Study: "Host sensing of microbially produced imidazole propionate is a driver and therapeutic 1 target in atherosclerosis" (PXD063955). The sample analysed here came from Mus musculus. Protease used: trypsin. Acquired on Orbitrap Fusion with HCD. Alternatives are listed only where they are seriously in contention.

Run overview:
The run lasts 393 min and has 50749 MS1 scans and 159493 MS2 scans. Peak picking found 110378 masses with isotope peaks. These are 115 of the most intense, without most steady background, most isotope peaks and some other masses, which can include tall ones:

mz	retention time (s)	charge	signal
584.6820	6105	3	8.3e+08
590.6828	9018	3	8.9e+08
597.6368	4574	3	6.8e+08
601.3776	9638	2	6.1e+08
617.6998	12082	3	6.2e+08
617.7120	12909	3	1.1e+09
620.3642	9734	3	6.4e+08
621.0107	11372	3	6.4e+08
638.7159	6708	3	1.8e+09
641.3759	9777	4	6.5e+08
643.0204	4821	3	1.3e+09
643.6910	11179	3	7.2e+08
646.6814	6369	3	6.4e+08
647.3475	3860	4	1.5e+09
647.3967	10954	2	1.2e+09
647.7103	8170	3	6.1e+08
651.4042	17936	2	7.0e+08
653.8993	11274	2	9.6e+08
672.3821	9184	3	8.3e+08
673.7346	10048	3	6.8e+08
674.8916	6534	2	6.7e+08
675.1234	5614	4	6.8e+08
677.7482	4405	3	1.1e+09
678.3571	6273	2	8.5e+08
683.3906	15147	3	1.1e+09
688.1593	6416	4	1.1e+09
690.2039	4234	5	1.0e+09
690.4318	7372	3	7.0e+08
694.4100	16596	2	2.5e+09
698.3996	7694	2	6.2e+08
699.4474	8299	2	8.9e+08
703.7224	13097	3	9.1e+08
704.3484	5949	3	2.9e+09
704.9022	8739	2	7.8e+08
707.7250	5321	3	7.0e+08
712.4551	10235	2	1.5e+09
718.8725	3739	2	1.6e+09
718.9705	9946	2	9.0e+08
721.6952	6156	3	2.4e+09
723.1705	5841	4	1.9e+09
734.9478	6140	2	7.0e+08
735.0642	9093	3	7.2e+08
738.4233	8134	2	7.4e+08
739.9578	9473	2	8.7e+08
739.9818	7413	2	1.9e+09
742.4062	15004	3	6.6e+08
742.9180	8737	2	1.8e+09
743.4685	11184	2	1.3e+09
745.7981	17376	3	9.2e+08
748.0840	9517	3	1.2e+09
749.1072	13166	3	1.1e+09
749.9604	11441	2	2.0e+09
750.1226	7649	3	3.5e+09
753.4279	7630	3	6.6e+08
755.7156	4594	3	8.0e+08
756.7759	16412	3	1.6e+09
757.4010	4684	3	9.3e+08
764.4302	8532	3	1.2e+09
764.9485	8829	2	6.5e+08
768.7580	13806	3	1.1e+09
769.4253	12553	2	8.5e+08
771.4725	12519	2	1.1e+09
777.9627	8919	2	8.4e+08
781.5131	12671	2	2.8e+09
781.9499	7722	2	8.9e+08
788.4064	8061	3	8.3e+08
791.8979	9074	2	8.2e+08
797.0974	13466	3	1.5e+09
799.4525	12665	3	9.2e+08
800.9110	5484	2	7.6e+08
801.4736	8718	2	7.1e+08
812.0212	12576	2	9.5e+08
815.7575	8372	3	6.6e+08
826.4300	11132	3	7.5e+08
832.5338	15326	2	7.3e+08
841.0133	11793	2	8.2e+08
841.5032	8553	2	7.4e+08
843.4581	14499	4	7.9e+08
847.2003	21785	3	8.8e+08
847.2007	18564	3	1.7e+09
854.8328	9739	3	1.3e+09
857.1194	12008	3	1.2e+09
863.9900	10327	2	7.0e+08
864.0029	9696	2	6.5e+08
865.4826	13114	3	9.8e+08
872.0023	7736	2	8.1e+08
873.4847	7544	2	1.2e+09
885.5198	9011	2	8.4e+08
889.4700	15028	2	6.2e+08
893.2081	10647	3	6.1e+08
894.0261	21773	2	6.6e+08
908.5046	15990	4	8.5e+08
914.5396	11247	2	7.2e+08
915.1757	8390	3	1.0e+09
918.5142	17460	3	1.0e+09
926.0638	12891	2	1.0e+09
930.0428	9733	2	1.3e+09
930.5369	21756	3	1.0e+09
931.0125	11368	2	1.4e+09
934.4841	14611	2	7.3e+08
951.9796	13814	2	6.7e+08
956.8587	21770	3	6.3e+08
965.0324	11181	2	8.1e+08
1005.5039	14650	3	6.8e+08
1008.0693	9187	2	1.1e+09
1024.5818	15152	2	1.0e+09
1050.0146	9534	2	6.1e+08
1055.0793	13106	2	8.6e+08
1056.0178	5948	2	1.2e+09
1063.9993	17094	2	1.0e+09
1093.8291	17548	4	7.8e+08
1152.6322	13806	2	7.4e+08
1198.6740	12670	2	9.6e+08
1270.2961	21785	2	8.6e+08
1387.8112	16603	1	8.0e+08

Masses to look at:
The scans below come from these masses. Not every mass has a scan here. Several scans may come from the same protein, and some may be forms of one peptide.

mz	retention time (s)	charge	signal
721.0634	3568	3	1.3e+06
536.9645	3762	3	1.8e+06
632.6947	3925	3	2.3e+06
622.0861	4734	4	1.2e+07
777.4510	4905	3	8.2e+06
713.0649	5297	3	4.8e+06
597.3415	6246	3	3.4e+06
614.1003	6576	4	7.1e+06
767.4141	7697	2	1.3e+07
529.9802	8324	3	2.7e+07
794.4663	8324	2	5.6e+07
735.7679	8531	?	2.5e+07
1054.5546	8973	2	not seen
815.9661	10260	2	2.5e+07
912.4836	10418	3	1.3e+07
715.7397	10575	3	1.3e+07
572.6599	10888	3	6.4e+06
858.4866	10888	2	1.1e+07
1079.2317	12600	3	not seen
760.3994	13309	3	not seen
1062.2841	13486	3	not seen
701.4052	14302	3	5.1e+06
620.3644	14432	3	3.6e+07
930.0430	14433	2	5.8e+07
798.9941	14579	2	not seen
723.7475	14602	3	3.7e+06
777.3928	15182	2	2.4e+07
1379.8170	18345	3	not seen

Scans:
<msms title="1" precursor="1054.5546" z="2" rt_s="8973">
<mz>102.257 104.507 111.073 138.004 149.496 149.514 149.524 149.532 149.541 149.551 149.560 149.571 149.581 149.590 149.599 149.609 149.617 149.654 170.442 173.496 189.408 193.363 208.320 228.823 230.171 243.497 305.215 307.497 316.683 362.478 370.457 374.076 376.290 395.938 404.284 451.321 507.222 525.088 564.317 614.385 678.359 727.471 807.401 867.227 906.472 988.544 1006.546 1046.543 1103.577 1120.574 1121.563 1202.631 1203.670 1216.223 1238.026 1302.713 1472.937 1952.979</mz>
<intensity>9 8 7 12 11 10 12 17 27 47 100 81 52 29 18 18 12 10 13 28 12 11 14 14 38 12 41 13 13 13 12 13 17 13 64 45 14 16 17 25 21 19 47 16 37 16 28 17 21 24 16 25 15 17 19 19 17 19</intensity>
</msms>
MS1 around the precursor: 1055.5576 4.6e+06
Candidate: [TMTpro]-VC[Carbamidomethyl]NEVVDTC[Carbamidomethyl]LYK[TMTpro] 0.99
From: Protein phosphatase 1A (Ppm1a, P49443)
What each peak is:
305.22 cleaved tag
376.29 a1
404.28 b1
451.32 y1
564.32 b2
614.39 y2
678.36 b3
727.47 y3
807.40 b4
906.47 b5
988.54 y5
1103.58 y6
1120.57 b7
1202.63 y7

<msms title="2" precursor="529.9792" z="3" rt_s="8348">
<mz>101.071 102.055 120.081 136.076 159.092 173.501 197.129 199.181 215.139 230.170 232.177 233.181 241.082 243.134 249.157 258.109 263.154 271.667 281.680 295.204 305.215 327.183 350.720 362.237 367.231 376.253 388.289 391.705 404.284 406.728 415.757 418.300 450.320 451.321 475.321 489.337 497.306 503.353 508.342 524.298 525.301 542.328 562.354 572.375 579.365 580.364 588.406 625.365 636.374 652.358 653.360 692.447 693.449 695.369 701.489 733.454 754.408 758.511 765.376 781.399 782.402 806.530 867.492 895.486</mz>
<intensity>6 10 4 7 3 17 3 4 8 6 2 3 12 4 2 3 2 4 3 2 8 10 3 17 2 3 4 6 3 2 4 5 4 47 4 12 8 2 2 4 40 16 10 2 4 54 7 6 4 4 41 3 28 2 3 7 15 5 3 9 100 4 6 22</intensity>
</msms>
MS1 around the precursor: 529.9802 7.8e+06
Candidate: [TMTpro]-SNFELLEK[TMTpro] 0.99
From: Protein-tyrosine kinase 2-beta (Ptk2b, Q9QVP9)
What each peak is:
102.06 imm(E)
120.08 imm(F)
215.14 EL-CO internal
243.13 EL internal
281.68 y2-H2O²⁺
305.22 cleaved tag
451.32 y1
562.35 y2-H2O
580.36 y2
625.37 a3
653.36 b3
693.45 y3
754.41 a4
765.38 b4-NH3
782.40 b4
806.53 y4
867.49 a5
895.49 b5

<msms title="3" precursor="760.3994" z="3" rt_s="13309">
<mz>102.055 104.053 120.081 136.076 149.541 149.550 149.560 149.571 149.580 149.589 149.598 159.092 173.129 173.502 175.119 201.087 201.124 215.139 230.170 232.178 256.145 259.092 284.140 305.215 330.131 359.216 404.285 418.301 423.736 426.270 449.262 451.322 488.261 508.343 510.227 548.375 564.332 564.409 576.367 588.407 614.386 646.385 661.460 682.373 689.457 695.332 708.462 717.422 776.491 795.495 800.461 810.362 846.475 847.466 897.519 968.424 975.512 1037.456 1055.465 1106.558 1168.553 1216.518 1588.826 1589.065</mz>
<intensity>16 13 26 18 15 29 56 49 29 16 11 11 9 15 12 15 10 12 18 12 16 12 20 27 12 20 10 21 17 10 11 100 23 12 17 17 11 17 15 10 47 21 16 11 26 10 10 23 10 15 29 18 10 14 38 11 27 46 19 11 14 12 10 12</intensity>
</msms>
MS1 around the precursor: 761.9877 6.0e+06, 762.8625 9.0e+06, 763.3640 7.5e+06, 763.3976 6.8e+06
Candidate: [TMTpro]-C[Carbamidomethyl]ETDGTSILTPWYK[TMTpro] 0.99
From: Nuclear cap-binding protein subunit 1 (Ncbp1, Q3UYV9)
What each peak is:
102.06 imm(E)
136.08 imm(Y)
159.09 imm(W)
305.22 cleaved tag
449.26 y4²⁺
451.32 y1
614.39 y2
695.33 b3
800.46 y3
810.36 b4
897.52 y4
968.42 b6
1037.46 b7-H2O
1055.47 b7
1168.55 b8

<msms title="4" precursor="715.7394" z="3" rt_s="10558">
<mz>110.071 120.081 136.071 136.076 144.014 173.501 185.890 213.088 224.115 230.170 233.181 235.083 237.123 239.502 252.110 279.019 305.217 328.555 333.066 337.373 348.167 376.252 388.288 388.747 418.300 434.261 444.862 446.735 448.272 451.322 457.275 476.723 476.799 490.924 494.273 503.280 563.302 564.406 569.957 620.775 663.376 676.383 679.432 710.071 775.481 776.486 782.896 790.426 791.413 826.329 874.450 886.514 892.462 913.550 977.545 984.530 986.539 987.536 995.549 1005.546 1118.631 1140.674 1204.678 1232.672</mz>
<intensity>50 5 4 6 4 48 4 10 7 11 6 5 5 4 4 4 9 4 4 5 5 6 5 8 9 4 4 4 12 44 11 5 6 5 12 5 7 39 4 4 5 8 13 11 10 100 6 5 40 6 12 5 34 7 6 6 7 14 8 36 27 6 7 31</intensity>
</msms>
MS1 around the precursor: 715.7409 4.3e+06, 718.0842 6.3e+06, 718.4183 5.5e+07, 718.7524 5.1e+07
Candidate: [TMTpro]-EELDTLLNHPDIK[TMTpro] 0.99
From: ADP-ribosylation factor-like protein 6 (Arl6, O88848)
What each peak is:
110.07 imm(H)
213.09 PD internal
224.12 NH-CO internal
252.11 NH internal
305.22 cleaved tag
388.75 y4²⁺
434.26 b1
448.27 y5-H2O²⁺
451.32 y1
457.28 y5²⁺
563.30 b2
564.41 y2
676.38 b3
679.43 y3
710.07 precursor-NH3³⁺
776.49 y4
782.90 b11-NH3²⁺
791.41 b4
874.45 b5-H2O
892.46 b5
913.55 y5
977.55 a6
987.54 b6-H2O
1005.55 b6
1118.63 b7
1140.67 y7
1204.68 a8
1232.67 b8

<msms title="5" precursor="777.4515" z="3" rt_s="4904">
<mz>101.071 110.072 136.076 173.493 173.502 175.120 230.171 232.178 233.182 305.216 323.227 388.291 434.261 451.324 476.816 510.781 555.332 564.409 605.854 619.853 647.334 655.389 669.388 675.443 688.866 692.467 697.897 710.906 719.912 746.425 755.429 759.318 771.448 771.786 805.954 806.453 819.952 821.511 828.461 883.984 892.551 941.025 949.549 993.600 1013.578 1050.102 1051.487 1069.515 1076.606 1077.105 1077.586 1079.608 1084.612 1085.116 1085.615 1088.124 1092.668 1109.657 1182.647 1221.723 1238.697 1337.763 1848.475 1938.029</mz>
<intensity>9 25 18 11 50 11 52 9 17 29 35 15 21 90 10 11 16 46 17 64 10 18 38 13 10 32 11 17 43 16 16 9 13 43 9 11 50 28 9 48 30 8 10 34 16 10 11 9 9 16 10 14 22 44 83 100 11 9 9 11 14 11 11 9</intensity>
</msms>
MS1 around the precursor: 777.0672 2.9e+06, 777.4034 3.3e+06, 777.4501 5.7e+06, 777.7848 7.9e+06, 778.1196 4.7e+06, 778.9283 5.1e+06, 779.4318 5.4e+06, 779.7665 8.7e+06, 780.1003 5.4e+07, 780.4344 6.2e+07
Candidate: [TMTpro]-ENK[TMTpro]EEVTAEQLK[TMTpro] 0.99
From: Probable U3 small nucleolar RNA-associated protein 11 (Utp11, Q9CZJ1)
What each peak is:
101.07 imm(Q)
305.22 cleaved tag
434.26 b1
451.32 y1
555.33 b4²⁺
564.41 y2
619.85 b5²⁺
669.39 b6²⁺
675.44 y3-NH3
692.47 y3
710.91 b7-H2O²⁺
719.91 b7²⁺
746.43 b8-H2O²⁺
755.43 b8²⁺
771.45 precursor-H2O³⁺
771.79 precursor-NH3³⁺
819.95 b9²⁺
821.51 y4
883.98 b10²⁺
892.55 y5
993.60 y6
1092.67 y7
1109.66 b4
1221.72 y8
1238.70 b5
1337.76 b6

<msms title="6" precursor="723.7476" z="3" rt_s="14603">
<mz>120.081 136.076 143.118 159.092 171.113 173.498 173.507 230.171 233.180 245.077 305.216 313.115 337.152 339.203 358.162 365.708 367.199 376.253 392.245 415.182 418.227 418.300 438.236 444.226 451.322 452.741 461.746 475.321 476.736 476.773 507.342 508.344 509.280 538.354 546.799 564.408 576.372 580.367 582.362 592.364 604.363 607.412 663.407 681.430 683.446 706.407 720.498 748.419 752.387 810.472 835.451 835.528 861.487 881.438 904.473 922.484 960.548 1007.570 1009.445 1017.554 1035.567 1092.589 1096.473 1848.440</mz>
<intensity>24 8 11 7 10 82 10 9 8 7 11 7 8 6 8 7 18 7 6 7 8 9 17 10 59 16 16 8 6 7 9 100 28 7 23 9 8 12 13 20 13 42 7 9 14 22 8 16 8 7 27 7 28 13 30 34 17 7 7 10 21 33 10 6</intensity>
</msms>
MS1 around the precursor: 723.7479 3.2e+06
Candidate: [TMTpro]-SSLNESLGLEDLVGK[TMTpro] 0.99
From: Sperm-associated antigen 5 (Spag5, Q7TME2)
What each peak is:
143.12 LG-CO internal
171.11 LG internal
245.08 ED internal
305.22 cleaved tag
358.16 LED internal
392.25 b1
415.18 GLED internal
451.32 y1
508.34 y2
592.36 b3
607.41 y3
706.41 b4
720.50 y4
835.45 b5
835.53 y5
904.47 b6-H2O
922.48 b6
1007.57 a7
1017.55 b7-H2O
1035.57 b7
1092.59 b8

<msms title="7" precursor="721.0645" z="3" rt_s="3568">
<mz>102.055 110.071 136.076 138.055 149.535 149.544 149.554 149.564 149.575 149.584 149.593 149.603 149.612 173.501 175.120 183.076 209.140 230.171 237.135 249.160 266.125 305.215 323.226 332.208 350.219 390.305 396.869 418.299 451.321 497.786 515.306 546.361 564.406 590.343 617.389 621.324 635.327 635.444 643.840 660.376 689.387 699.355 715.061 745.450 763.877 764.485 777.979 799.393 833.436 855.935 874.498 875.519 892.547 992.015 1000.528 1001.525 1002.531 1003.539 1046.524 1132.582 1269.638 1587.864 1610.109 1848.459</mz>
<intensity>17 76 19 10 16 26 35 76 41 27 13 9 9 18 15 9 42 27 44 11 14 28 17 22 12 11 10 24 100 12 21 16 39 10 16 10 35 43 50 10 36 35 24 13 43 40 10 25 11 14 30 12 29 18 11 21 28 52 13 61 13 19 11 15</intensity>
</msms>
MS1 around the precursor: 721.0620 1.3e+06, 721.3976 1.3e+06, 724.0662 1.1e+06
Candidate: [TMTpro]-LQAQEEEHQEALK[TMTpro] 0.99
From: Sperm-associated antigen 5 (Spag5, Q7TME2)
What each peak is:
102.06 imm(E)
110.07 imm(H)
266.13 HQ internal
305.22 cleaved tag
390.31 a1
418.30 b1
451.32 y1
515.31 y6²⁺
546.36 b2
564.41 y2
635.33 b8²⁺
635.44 y3
699.36 b9²⁺
715.06 precursor-H2O³⁺
745.45 b4
763.88 b10²⁺
764.49 y4
799.39 b11²⁺
855.94 b12²⁺
874.50 b5
875.52 y5-NH3
892.55 y5
1003.54 b6
1132.58 b7
1269.64 b8

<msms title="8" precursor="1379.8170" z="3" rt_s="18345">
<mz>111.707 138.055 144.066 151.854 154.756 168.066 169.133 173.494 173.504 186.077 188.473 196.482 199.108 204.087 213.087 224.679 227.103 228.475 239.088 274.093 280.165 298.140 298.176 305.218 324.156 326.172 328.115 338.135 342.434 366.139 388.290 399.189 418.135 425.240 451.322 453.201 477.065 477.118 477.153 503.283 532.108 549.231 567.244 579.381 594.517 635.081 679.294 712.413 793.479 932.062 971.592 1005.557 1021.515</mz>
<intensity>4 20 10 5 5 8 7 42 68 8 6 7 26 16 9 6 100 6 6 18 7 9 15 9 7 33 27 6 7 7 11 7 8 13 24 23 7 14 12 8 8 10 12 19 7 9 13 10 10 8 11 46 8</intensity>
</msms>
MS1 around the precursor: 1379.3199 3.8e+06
Candidate: unidentified

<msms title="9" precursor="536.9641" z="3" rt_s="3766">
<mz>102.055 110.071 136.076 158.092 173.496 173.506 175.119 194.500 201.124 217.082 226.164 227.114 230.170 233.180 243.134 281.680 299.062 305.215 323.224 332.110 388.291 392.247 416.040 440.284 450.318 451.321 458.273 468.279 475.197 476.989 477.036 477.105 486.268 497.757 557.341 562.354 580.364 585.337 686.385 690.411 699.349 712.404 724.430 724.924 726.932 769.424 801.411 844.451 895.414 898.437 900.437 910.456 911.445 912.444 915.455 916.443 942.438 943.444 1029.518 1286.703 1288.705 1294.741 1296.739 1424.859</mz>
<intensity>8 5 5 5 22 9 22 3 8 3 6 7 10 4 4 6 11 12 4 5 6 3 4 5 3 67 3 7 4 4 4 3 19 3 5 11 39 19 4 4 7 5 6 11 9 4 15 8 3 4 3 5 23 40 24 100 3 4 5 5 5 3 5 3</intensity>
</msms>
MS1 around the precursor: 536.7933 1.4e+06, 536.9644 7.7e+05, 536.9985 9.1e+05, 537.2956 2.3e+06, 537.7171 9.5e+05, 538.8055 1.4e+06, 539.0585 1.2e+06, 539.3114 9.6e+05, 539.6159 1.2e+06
Candidate: SRLEVTDDLEK[TMTpro] 0.99
From: Protein phosphatase 1A (Ppm1a, P49443)
What each peak is:
102.06 imm(E)
201.12 VT internal
217.08 TD internal
226.16 y1²⁺
227.11 b2-NH3
243.13 LE internal
281.68 y2-H2O²⁺
305.22 cleaved tag
332.11 TDD internal
451.32 y1
458.27 a4
486.27 b4
557.34 a5
562.35 y2-H2O
580.36 y2
585.34 b5
686.39 b6
801.41 b7
898.44 b8-H2O
916.44 b8
1029.52 b9

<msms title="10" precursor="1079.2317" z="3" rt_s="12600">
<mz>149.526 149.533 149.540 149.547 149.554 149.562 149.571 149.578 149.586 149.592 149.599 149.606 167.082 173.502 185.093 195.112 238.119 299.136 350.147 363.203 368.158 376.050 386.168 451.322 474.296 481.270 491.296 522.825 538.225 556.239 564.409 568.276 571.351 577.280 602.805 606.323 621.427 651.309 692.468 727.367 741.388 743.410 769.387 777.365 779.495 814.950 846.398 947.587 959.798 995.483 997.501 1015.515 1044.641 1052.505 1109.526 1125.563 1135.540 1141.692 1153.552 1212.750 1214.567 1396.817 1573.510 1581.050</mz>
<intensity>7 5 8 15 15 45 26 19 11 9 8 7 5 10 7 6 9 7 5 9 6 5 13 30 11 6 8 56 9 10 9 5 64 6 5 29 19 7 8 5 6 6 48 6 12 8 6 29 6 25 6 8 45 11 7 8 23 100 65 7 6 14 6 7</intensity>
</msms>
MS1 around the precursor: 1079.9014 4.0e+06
Candidate: [TMTpro]-WDYPEGTPSGGSSTLPSAPPPASAGLK[TMTpro] 0.99
From: Negative regulator of P-body association (Nbdy, A0A0N4SUI7)
What each peak is:
167.08 PS-H2O internal
185.09 PS internal
195.11 PP internal
299.14 PSGG internal
363.20 APPP internal
386.17 PSGGS internal
451.32 y1
474.30 y7²⁺
491.30 b1
522.83 y8²⁺
564.41 y2
571.35 y9²⁺
606.32 b2
621.43 y3
692.47 y4
741.39 a3
769.39 b3
779.50 y5
947.59 y7
995.48 b5
1044.64 y8
1052.51 b6
1125.56 a7
1135.54 b7-H2O
1141.69 y9
1153.55 b7
1396.82 y12

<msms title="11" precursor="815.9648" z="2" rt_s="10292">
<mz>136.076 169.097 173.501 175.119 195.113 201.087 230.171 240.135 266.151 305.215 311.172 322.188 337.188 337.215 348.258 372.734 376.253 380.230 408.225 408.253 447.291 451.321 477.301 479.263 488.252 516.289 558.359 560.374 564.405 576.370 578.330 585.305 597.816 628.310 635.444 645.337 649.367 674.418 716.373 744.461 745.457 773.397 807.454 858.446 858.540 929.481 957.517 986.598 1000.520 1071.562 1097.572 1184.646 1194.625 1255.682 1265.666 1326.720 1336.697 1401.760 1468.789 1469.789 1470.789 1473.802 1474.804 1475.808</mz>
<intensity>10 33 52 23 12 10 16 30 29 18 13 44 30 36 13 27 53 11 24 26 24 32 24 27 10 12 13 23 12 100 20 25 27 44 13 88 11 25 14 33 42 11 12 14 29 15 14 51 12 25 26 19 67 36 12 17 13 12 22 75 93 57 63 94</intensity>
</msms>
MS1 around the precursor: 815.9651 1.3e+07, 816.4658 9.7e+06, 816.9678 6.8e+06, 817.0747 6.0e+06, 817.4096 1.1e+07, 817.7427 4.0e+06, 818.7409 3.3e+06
Candidate: [TMTpro]-AALNALQPPEFR 0.99
From: Vacuolar ATPase assembly integral membrane protein Vma21 (Vma21, Q78T54)
What each peak is:
175.12 y1
305.22 cleaved tag
322.19 y2
348.26 a1
376.25 b1
447.29 b2
479.26 y8²⁺
560.37 b3
628.31 y5-NH3
645.34 y5
674.42 b4
745.46 b5
773.40 y6
807.45 precursor-NH3²⁺
858.54 b6
957.52 y8
986.60 b7
1071.56 y9
1184.65 y10
1255.68 y11

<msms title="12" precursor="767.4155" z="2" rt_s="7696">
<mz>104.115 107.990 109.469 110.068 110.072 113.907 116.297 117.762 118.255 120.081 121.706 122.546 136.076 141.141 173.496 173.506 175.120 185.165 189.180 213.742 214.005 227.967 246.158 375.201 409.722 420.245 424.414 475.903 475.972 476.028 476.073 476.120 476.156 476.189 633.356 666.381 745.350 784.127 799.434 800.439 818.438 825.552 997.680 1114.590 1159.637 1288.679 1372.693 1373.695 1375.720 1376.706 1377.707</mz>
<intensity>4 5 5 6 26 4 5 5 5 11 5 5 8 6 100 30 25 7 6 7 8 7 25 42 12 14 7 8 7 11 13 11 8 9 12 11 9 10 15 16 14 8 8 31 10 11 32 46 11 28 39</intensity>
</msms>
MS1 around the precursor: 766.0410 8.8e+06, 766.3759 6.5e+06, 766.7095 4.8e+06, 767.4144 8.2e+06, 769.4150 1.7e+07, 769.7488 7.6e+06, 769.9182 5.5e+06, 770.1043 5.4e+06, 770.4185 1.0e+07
Candidate: [TMTpro]-DNVNALLDEAR 0.99
From: SKA complex subunit 3 (Ska3, Q8C263)
What each peak is:
175.12 y1
246.16 y2
375.20 y3
420.25 b1
633.36 b3
818.44 b5
1114.59 y10
1159.64 b8
1288.68 b9

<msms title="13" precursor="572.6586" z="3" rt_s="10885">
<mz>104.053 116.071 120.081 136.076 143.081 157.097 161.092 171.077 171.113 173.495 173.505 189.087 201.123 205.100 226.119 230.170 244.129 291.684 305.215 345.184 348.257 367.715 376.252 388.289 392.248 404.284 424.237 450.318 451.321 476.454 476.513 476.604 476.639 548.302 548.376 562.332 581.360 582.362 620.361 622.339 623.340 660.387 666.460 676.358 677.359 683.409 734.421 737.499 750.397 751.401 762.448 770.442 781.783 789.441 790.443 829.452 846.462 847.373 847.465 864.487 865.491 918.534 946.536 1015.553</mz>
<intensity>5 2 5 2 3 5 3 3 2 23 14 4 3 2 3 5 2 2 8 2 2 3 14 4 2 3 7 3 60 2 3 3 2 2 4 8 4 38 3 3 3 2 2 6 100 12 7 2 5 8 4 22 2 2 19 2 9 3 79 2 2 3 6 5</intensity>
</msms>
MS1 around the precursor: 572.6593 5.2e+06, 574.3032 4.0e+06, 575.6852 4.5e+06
Candidate: [TMTpro]-AWDIGVSTMK[TMTpro] 0.99
From: Peptidyl-prolyl cis-trans isomerase FKBP5 (Fkbp5, Q64378)
What each peak is:
104.05 imm(M)
157.10 GV internal
161.09 ST-CO internal
171.08 ST-H2O internal
171.11 IG internal
189.09 ST internal
226.12 GVS-H2O internal
244.13 GVS internal
291.68 y2²⁺
305.22 cleaved tag
348.26 a1
376.25 b1
451.32 y1
562.33 b2
582.36 y2
677.36 b3
683.41 y3
762.45 a4
770.44 y4
790.44 b4
829.45 b5-H2O
847.47 b5
918.53 a6
946.54 b6
1015.55 b7-H2O

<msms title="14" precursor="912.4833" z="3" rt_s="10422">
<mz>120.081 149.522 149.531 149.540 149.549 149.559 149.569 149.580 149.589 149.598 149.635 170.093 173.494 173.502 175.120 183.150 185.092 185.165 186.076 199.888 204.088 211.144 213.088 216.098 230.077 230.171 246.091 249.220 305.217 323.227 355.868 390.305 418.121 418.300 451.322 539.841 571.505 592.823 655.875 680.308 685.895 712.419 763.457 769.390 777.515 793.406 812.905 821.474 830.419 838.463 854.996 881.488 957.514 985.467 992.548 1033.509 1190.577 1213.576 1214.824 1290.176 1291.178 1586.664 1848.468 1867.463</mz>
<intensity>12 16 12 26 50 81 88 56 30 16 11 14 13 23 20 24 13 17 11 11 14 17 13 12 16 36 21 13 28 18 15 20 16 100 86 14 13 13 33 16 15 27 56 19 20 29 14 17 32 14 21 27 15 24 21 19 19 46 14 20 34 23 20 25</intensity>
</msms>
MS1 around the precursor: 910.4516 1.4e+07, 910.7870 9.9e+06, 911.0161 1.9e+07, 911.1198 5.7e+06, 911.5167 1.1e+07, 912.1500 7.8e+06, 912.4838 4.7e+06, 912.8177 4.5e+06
Candidate: unassigned

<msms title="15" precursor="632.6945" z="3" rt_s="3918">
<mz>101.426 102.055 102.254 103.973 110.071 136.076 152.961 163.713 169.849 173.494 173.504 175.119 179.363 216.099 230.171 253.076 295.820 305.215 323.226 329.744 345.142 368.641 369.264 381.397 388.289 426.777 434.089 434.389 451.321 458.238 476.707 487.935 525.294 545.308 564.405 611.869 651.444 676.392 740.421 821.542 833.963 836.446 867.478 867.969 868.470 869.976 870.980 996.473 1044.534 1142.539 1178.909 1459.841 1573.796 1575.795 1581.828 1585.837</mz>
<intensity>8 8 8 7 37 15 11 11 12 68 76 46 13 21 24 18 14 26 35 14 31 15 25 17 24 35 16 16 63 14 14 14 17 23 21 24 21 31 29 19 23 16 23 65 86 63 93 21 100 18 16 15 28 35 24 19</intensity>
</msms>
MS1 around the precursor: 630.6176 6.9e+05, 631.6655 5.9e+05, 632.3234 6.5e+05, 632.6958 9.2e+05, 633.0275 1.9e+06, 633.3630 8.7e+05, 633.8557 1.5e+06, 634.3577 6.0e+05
Candidate: [TMTpro]-K[TMTpro]DGALEEQIER 0.99
From: Nuclear cap-binding protein subunit 1 (Ncbp1, Q3UYV9)
What each peak is:
102.06 imm(E)
175.12 y1
305.22 cleaved tag
369.26 b1²⁺
426.78 b2²⁺
545.31 y4
611.87 b6²⁺
676.39 b7²⁺
740.42 b8²⁺
1044.53 y9
1142.54 y10-NH3

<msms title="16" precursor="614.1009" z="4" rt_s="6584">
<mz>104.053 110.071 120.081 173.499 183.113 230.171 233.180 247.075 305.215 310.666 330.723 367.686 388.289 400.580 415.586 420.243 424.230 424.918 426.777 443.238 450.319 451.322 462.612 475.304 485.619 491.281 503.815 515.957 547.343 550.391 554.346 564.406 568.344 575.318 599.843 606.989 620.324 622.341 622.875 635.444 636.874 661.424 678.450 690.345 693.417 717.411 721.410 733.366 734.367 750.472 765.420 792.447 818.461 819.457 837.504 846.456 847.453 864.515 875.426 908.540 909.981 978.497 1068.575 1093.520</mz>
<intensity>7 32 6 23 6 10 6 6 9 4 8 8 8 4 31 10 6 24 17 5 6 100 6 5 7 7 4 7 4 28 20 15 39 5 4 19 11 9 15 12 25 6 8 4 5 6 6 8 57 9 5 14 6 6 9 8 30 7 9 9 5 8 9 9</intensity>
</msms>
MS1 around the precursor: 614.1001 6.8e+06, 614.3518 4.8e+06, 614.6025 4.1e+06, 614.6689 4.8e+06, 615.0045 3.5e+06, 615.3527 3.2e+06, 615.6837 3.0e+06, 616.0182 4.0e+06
Candidate: [TMTpro]-DK[TMTpro]PWHIC[Carbamidomethyl]ASDAIK[TMTpro] 0.99
From: ADP-ribosylation factor-like protein 6 (Arl6, O88848)
What each peak is:
110.07 imm(H)
305.22 cleaved tag
420.24 b1
424.92 b5³⁺
426.78 b2²⁺
451.32 y1
462.61 b6³⁺
475.30 b3²⁺
515.96 b7³⁺
564.41 y2
568.34 b4²⁺
606.99 b10³⁺
635.44 y3
636.87 b5²⁺
693.42 b6²⁺
750.47 y4
837.50 y5
908.54 y6
909.98 b10²⁺
1068.58 y7
Probably co-isolated: [TMTpro]-GEENLMDAQVK[TMTpro] (3+), giving b2 491.28, y2 550.39, b3 620.32, y3 678.45, b4 734.37, b5 847.45, y5 864.52, b6 978.50, b7 1093.52

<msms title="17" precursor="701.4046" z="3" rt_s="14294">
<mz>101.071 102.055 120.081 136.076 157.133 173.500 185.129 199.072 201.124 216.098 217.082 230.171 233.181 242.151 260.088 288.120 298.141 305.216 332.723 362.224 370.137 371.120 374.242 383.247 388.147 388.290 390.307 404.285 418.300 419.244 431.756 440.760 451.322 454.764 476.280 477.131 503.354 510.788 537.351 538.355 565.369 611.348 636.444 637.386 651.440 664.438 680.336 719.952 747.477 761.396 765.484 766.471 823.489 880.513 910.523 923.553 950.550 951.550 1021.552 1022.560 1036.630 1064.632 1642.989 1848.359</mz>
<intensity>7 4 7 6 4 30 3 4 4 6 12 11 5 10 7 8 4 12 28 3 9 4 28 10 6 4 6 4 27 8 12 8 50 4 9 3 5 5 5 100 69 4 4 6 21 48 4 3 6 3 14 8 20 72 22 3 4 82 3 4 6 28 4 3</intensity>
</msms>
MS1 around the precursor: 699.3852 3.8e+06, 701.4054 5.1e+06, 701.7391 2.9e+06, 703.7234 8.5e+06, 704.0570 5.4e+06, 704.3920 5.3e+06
Candidate: [TMTpro]-LFVTDALQSGDISK[TMTpro] 0.99
From: Complex I assembly factor TMEM126B, mitochondrial (Tmem126b, Q9D1R1)
What each peak is:
101.07 imm(Q)
120.08 imm(F)
157.13 AL-CO internal
185.13 AL internal
199.07 TD-H2O internal
201.12 VT internal
216.10 QS internal
217.08 TD internal
242.15 LQ internal
260.09 SGD internal
288.12 TDA internal
305.22 cleaved tag
388.15 QSGD internal
390.31 a1
418.30 b1
451.32 y1
510.79 y7-H2O²⁺
538.36 y2
565.37 b2
636.44 a3
651.44 y3
664.44 b3
747.48 b4-H2O
765.48 b4
766.47 y4
823.49 y5
880.51 b5
910.52 y6
923.55 a6
951.55 b6
1021.55 y7-NH3
1022.56 y7-NH3 iso1
1064.63 b7

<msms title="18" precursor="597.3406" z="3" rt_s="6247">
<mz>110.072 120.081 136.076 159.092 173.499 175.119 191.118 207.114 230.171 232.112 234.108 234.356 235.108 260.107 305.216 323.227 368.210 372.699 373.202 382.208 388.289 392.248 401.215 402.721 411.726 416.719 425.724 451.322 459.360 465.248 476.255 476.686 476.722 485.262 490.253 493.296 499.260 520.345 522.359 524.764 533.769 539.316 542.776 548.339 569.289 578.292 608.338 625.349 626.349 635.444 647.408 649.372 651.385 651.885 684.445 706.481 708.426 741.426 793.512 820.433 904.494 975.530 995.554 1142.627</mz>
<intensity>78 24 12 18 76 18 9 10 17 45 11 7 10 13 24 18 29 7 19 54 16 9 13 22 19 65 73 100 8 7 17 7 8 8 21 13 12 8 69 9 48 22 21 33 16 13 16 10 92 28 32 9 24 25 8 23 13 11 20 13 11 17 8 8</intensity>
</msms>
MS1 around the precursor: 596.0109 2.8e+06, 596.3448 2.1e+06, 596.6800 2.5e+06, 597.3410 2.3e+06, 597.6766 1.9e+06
Candidate: [TMTpro]-SFSHSFSALAK[TMTpro] 0.99
From: Nuclear cap-binding protein subunit 1 (Ncbp1, Q3UYV9)
What each peak is:
110.07 imm(H)
120.08 imm(F)
207.11 FS-CO internal
235.11 FS internal
305.22 cleaved tag
373.20 b4-H2O²⁺
382.21 b4²⁺
392.25 b1
416.72 b5-H2O²⁺
425.72 b5²⁺
451.32 y1
490.25 b6-H2O²⁺
499.26 b6²⁺
522.36 y2
533.77 b7-H2O²⁺
539.32 b2
542.78 b7²⁺
569.29 b8-H2O²⁺
578.29 b8²⁺
608.34 b3-H2O
626.35 b3
635.44 y3
706.48 y4
793.51 y5

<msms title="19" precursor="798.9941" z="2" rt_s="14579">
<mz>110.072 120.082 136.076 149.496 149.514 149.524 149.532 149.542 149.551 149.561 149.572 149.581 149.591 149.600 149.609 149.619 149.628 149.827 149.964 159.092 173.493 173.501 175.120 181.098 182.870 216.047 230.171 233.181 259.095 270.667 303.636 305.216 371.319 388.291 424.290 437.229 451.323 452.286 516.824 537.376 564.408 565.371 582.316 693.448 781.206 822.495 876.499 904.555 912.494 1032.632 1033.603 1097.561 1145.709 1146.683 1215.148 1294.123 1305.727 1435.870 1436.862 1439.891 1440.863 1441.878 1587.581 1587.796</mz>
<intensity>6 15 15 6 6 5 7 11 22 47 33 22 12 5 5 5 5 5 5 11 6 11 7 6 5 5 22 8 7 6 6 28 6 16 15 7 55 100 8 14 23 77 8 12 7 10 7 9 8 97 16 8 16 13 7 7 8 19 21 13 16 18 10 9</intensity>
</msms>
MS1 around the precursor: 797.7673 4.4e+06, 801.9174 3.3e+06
Candidate: [TMTpro]-FIPLEELK[TMTpro] 0.98
From: Thymocyte nuclear protein 1 (Thyn1, Q91YJ3)
What each peak is:
120.08 imm(F)
259.10 EE internal
305.22 cleaved tag
424.29 a1
451.32 y1
452.29 b1
516.82 y6²⁺
537.38 a2
564.41 y2
565.37 b2
582.32 PLEEL internal
693.45 y3
822.50 y4
904.56 b5
1032.63 y6
1033.60 b6
1145.71 y7
1146.68 b7

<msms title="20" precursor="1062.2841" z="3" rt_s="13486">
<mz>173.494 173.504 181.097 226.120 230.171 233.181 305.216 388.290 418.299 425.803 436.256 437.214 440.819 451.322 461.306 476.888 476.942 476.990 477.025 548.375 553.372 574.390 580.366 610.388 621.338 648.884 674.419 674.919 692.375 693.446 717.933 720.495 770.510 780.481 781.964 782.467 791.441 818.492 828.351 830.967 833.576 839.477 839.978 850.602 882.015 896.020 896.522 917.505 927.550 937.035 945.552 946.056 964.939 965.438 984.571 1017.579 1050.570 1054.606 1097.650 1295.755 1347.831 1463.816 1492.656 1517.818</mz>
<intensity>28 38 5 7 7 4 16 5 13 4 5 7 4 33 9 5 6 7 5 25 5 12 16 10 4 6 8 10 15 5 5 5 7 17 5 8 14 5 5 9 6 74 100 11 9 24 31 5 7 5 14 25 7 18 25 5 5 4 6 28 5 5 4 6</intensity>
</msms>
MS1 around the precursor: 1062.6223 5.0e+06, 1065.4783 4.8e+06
Candidate: [TMTpro]-LK[TMTpro]PSNAQSQDIVPTIGFSIEK[TMTpro] 0.99
From: ADP-ribosylation factor-like protein 6 (Arl6, O88848)
What each peak is:
305.22 cleaved tag
418.30 b1
425.80 b2²⁺
451.32 y1
580.37 y2
610.39 b6²⁺
674.42 b7²⁺
674.92 b7²⁺ iso1
693.45 y3
717.93 b8²⁺
780.48 y4
781.96 b9²⁺
782.47 b9²⁺ iso1
830.97 b10-NH3²⁺
833.58 b2-NH3
839.48 b10²⁺
839.98 b10²⁺ iso1
850.60 b2
896.02 b11²⁺
896.52 b11²⁺ iso1
927.55 y5
937.04 b12-NH3²⁺
945.55 b12²⁺
946.06 b12²⁺ iso1
984.57 y6
1097.65 y7
1295.76 y9
1347.83 b7

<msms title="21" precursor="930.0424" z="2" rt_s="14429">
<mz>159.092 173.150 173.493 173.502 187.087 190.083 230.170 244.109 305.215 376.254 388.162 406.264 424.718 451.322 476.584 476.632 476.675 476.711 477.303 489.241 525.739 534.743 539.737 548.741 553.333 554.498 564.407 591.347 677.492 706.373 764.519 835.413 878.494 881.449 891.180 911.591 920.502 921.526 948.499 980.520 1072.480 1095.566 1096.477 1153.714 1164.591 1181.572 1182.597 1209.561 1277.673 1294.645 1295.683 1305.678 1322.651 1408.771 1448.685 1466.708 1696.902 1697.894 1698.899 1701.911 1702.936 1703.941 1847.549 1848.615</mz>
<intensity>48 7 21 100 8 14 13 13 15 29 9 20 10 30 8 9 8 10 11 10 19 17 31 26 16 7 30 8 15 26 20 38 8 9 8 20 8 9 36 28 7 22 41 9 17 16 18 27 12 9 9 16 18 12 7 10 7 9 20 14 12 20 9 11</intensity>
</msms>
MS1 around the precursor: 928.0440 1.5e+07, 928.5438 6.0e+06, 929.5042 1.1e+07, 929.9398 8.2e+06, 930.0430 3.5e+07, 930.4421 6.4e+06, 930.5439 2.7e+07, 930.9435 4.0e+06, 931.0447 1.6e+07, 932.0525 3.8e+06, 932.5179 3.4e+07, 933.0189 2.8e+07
Candidate: [TMTpro]-ATNDEIFSILK[TMTpro] 0.99
From: Nuclear cap-binding protein subunit 1 (Ncbp1, Q3UYV9)
What each peak is:
305.22 cleaved tag
376.25 b1
451.32 y1
477.30 b2
564.41 y2
591.35 b3
677.49 y3
706.37 b4
764.52 y4
835.41 b5
911.59 y5
920.50 a6
921.53 precursor-NH3²⁺
948.50 b6
1095.57 b7
1153.71 y7
1164.59 b8-H2O
1182.60 b8
1277.67 b9-H2O
1295.68 b9
1408.77 b10
Probably co-isolated: [TMTpro]-TFPLDVGSVVGYSGR (2+), giving b2 553.33, b5 878.49, y9 881.45, y10 980.52, y13 1305.68

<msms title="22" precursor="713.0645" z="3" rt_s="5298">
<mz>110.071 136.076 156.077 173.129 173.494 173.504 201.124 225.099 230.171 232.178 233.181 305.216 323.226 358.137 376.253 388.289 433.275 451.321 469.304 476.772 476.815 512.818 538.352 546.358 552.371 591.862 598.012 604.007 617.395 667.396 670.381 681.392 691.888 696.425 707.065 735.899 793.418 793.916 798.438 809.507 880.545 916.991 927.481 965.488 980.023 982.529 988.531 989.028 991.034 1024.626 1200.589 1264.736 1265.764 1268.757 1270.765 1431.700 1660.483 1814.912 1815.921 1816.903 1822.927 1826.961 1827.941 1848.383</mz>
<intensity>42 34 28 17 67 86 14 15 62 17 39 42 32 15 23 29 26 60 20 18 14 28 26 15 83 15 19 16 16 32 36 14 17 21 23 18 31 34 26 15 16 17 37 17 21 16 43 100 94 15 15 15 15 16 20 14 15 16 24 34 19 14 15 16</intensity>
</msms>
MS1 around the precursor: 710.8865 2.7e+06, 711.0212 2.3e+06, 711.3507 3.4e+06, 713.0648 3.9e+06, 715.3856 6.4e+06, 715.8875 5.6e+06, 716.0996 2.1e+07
Candidate: [TMTpro]-AK[TMTpro]ESWEMDTK[TMTpro] 0.99
From: Peptidyl-prolyl cis-trans isomerase FKBP5 (Fkbp5, Q64378)
What each peak is:
305.22 cleaved tag
376.25 b1
451.32 y1
469.30 b3²⁺
512.82 b4²⁺
552.37 y2
667.40 y3
670.38 b6²⁺
707.07 precursor-H2O³⁺
735.90 b7²⁺
793.42 b8²⁺
793.92 b8²⁺ iso1
798.44 y4
927.48 y5
1024.63 b4
1200.59 y7

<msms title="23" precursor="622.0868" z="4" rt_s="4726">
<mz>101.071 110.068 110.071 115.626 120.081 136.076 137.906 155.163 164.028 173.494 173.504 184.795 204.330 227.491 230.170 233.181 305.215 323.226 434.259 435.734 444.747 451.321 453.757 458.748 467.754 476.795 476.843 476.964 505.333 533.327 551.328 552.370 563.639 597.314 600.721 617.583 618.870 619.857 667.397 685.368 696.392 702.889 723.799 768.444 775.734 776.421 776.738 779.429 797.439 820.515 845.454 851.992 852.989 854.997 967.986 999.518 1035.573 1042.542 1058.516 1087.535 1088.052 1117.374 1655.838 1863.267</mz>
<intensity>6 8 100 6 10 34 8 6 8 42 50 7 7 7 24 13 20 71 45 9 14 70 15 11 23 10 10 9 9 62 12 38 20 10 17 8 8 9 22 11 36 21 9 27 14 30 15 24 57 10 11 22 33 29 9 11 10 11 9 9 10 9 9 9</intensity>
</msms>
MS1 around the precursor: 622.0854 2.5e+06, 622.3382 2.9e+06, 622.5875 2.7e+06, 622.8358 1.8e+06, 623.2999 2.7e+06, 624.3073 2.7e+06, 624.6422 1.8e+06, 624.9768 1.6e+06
Candidate: unassigned

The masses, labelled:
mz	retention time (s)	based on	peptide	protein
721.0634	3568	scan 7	[TMTpro]-LQAQEEEHQEALK[TMTpro]	Spag5
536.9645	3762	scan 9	SRLEVTDDLEK[TMTpro]	Ppm1a
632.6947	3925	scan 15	[TMTpro]-K[TMTpro]DGALEEQIER	Ncbp1
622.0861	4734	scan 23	unassigned	-
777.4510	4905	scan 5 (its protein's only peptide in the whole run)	[TMTpro]-ENK[TMTpro]EEVTAEQLK[TMTpro]	Utp11 (rests on one peptide)
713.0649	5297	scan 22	[TMTpro]-AK[TMTpro]ESWEMDTK[TMTpro]	Fkbp5
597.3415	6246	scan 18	[TMTpro]-SFSHSFSALAK[TMTpro]	Ncbp1
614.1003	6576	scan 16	[TMTpro]-DK[TMTpro]PWHIC[Carbamidomethyl]ASDAIK[TMTpro]	Arl6
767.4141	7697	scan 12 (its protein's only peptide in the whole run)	[TMTpro]-DNVNALLDEAR	Ska3 (rests on one peptide)
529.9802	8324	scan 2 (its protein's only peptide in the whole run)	[TMTpro]-SNFELLEK[TMTpro]	Ptk2b (rests on one peptide)
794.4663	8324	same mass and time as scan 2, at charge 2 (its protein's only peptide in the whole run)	[TMTpro]-SNFELLEK[TMTpro]	Ptk2b (rests on one peptide)
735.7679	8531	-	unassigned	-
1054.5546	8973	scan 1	[TMTpro]-VC[Carbamidomethyl]NEVVDTC[Carbamidomethyl]LYK[TMTpro]	Ppm1a
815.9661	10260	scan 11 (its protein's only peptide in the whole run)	[TMTpro]-AALNALQPPEFR	Vma21 (rests on one peptide)
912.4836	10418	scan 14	unassigned	-
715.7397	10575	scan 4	[TMTpro]-EELDTLLNHPDIK[TMTpro]	Arl6
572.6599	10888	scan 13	[TMTpro]-AWDIGVSTMK[TMTpro]	Fkbp5
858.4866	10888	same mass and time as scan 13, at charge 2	[TMTpro]-AWDIGVSTMK[TMTpro]	Fkbp5
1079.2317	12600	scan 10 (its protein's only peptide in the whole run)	[TMTpro]-WDYPEGTPSGGSSTLPSAPPPASAGLK[TMTpro]	Nbdy (rests on one peptide)
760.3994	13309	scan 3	[TMTpro]-C[Carbamidomethyl]ETDGTSILTPWYK[TMTpro]	Ncbp1
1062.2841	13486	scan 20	[TMTpro]-LK[TMTpro]PSNAQSQDIVPTIGFSIEK[TMTpro]	Arl6
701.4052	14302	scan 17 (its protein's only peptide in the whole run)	[TMTpro]-LFVTDALQSGDISK[TMTpro]	Tmem126b (rests on one peptide)
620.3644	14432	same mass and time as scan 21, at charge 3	[TMTpro]-ATNDEIFSILK[TMTpro]	Ncbp1
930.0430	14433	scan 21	[TMTpro]-ATNDEIFSILK[TMTpro]	Ncbp1
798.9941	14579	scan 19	[TMTpro]-FIPLEELK[TMTpro]	Thyn1
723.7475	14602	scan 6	[TMTpro]-SSLNESLGLEDLVGK[TMTpro]	Spag5
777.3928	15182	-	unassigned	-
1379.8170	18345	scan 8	unassigned	-

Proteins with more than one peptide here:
- Scans 1 and 9: 2 peptides of Protein phosphatase 1A (Ppm1a, P49443). These scans cover residues 256-278 of its 382 residues.
- Scans 3, 15, 18 and 21: 4 peptides of Nuclear cap-binding protein subunit 1 (Ncbp1, Q3UYV9). These scans cover residues 512-522, 558-568, 684-694 and 728-741 of its 790 residues.
- Scans 4, 16 and 20: 3 peptides of ADP-ribosylation factor-like protein 6 (Arl6, O88848). These scans cover residues 37-57, 107-119 and 154-166 of its 186 residues.
- Scans 6 and 7: 2 peptides of Sperm-associated antigen 5 (Spag5, Q7TME2). These scans cover residues 160-174 and 981-993 of its 1165 residues.
- Scans 13 and 22: 2 peptides of Peptidyl-prolyl cis-trans isomerase FKBP5 (Fkbp5, Q64378). These scans cover residues 89-98 and 253-262 of its 456 residues.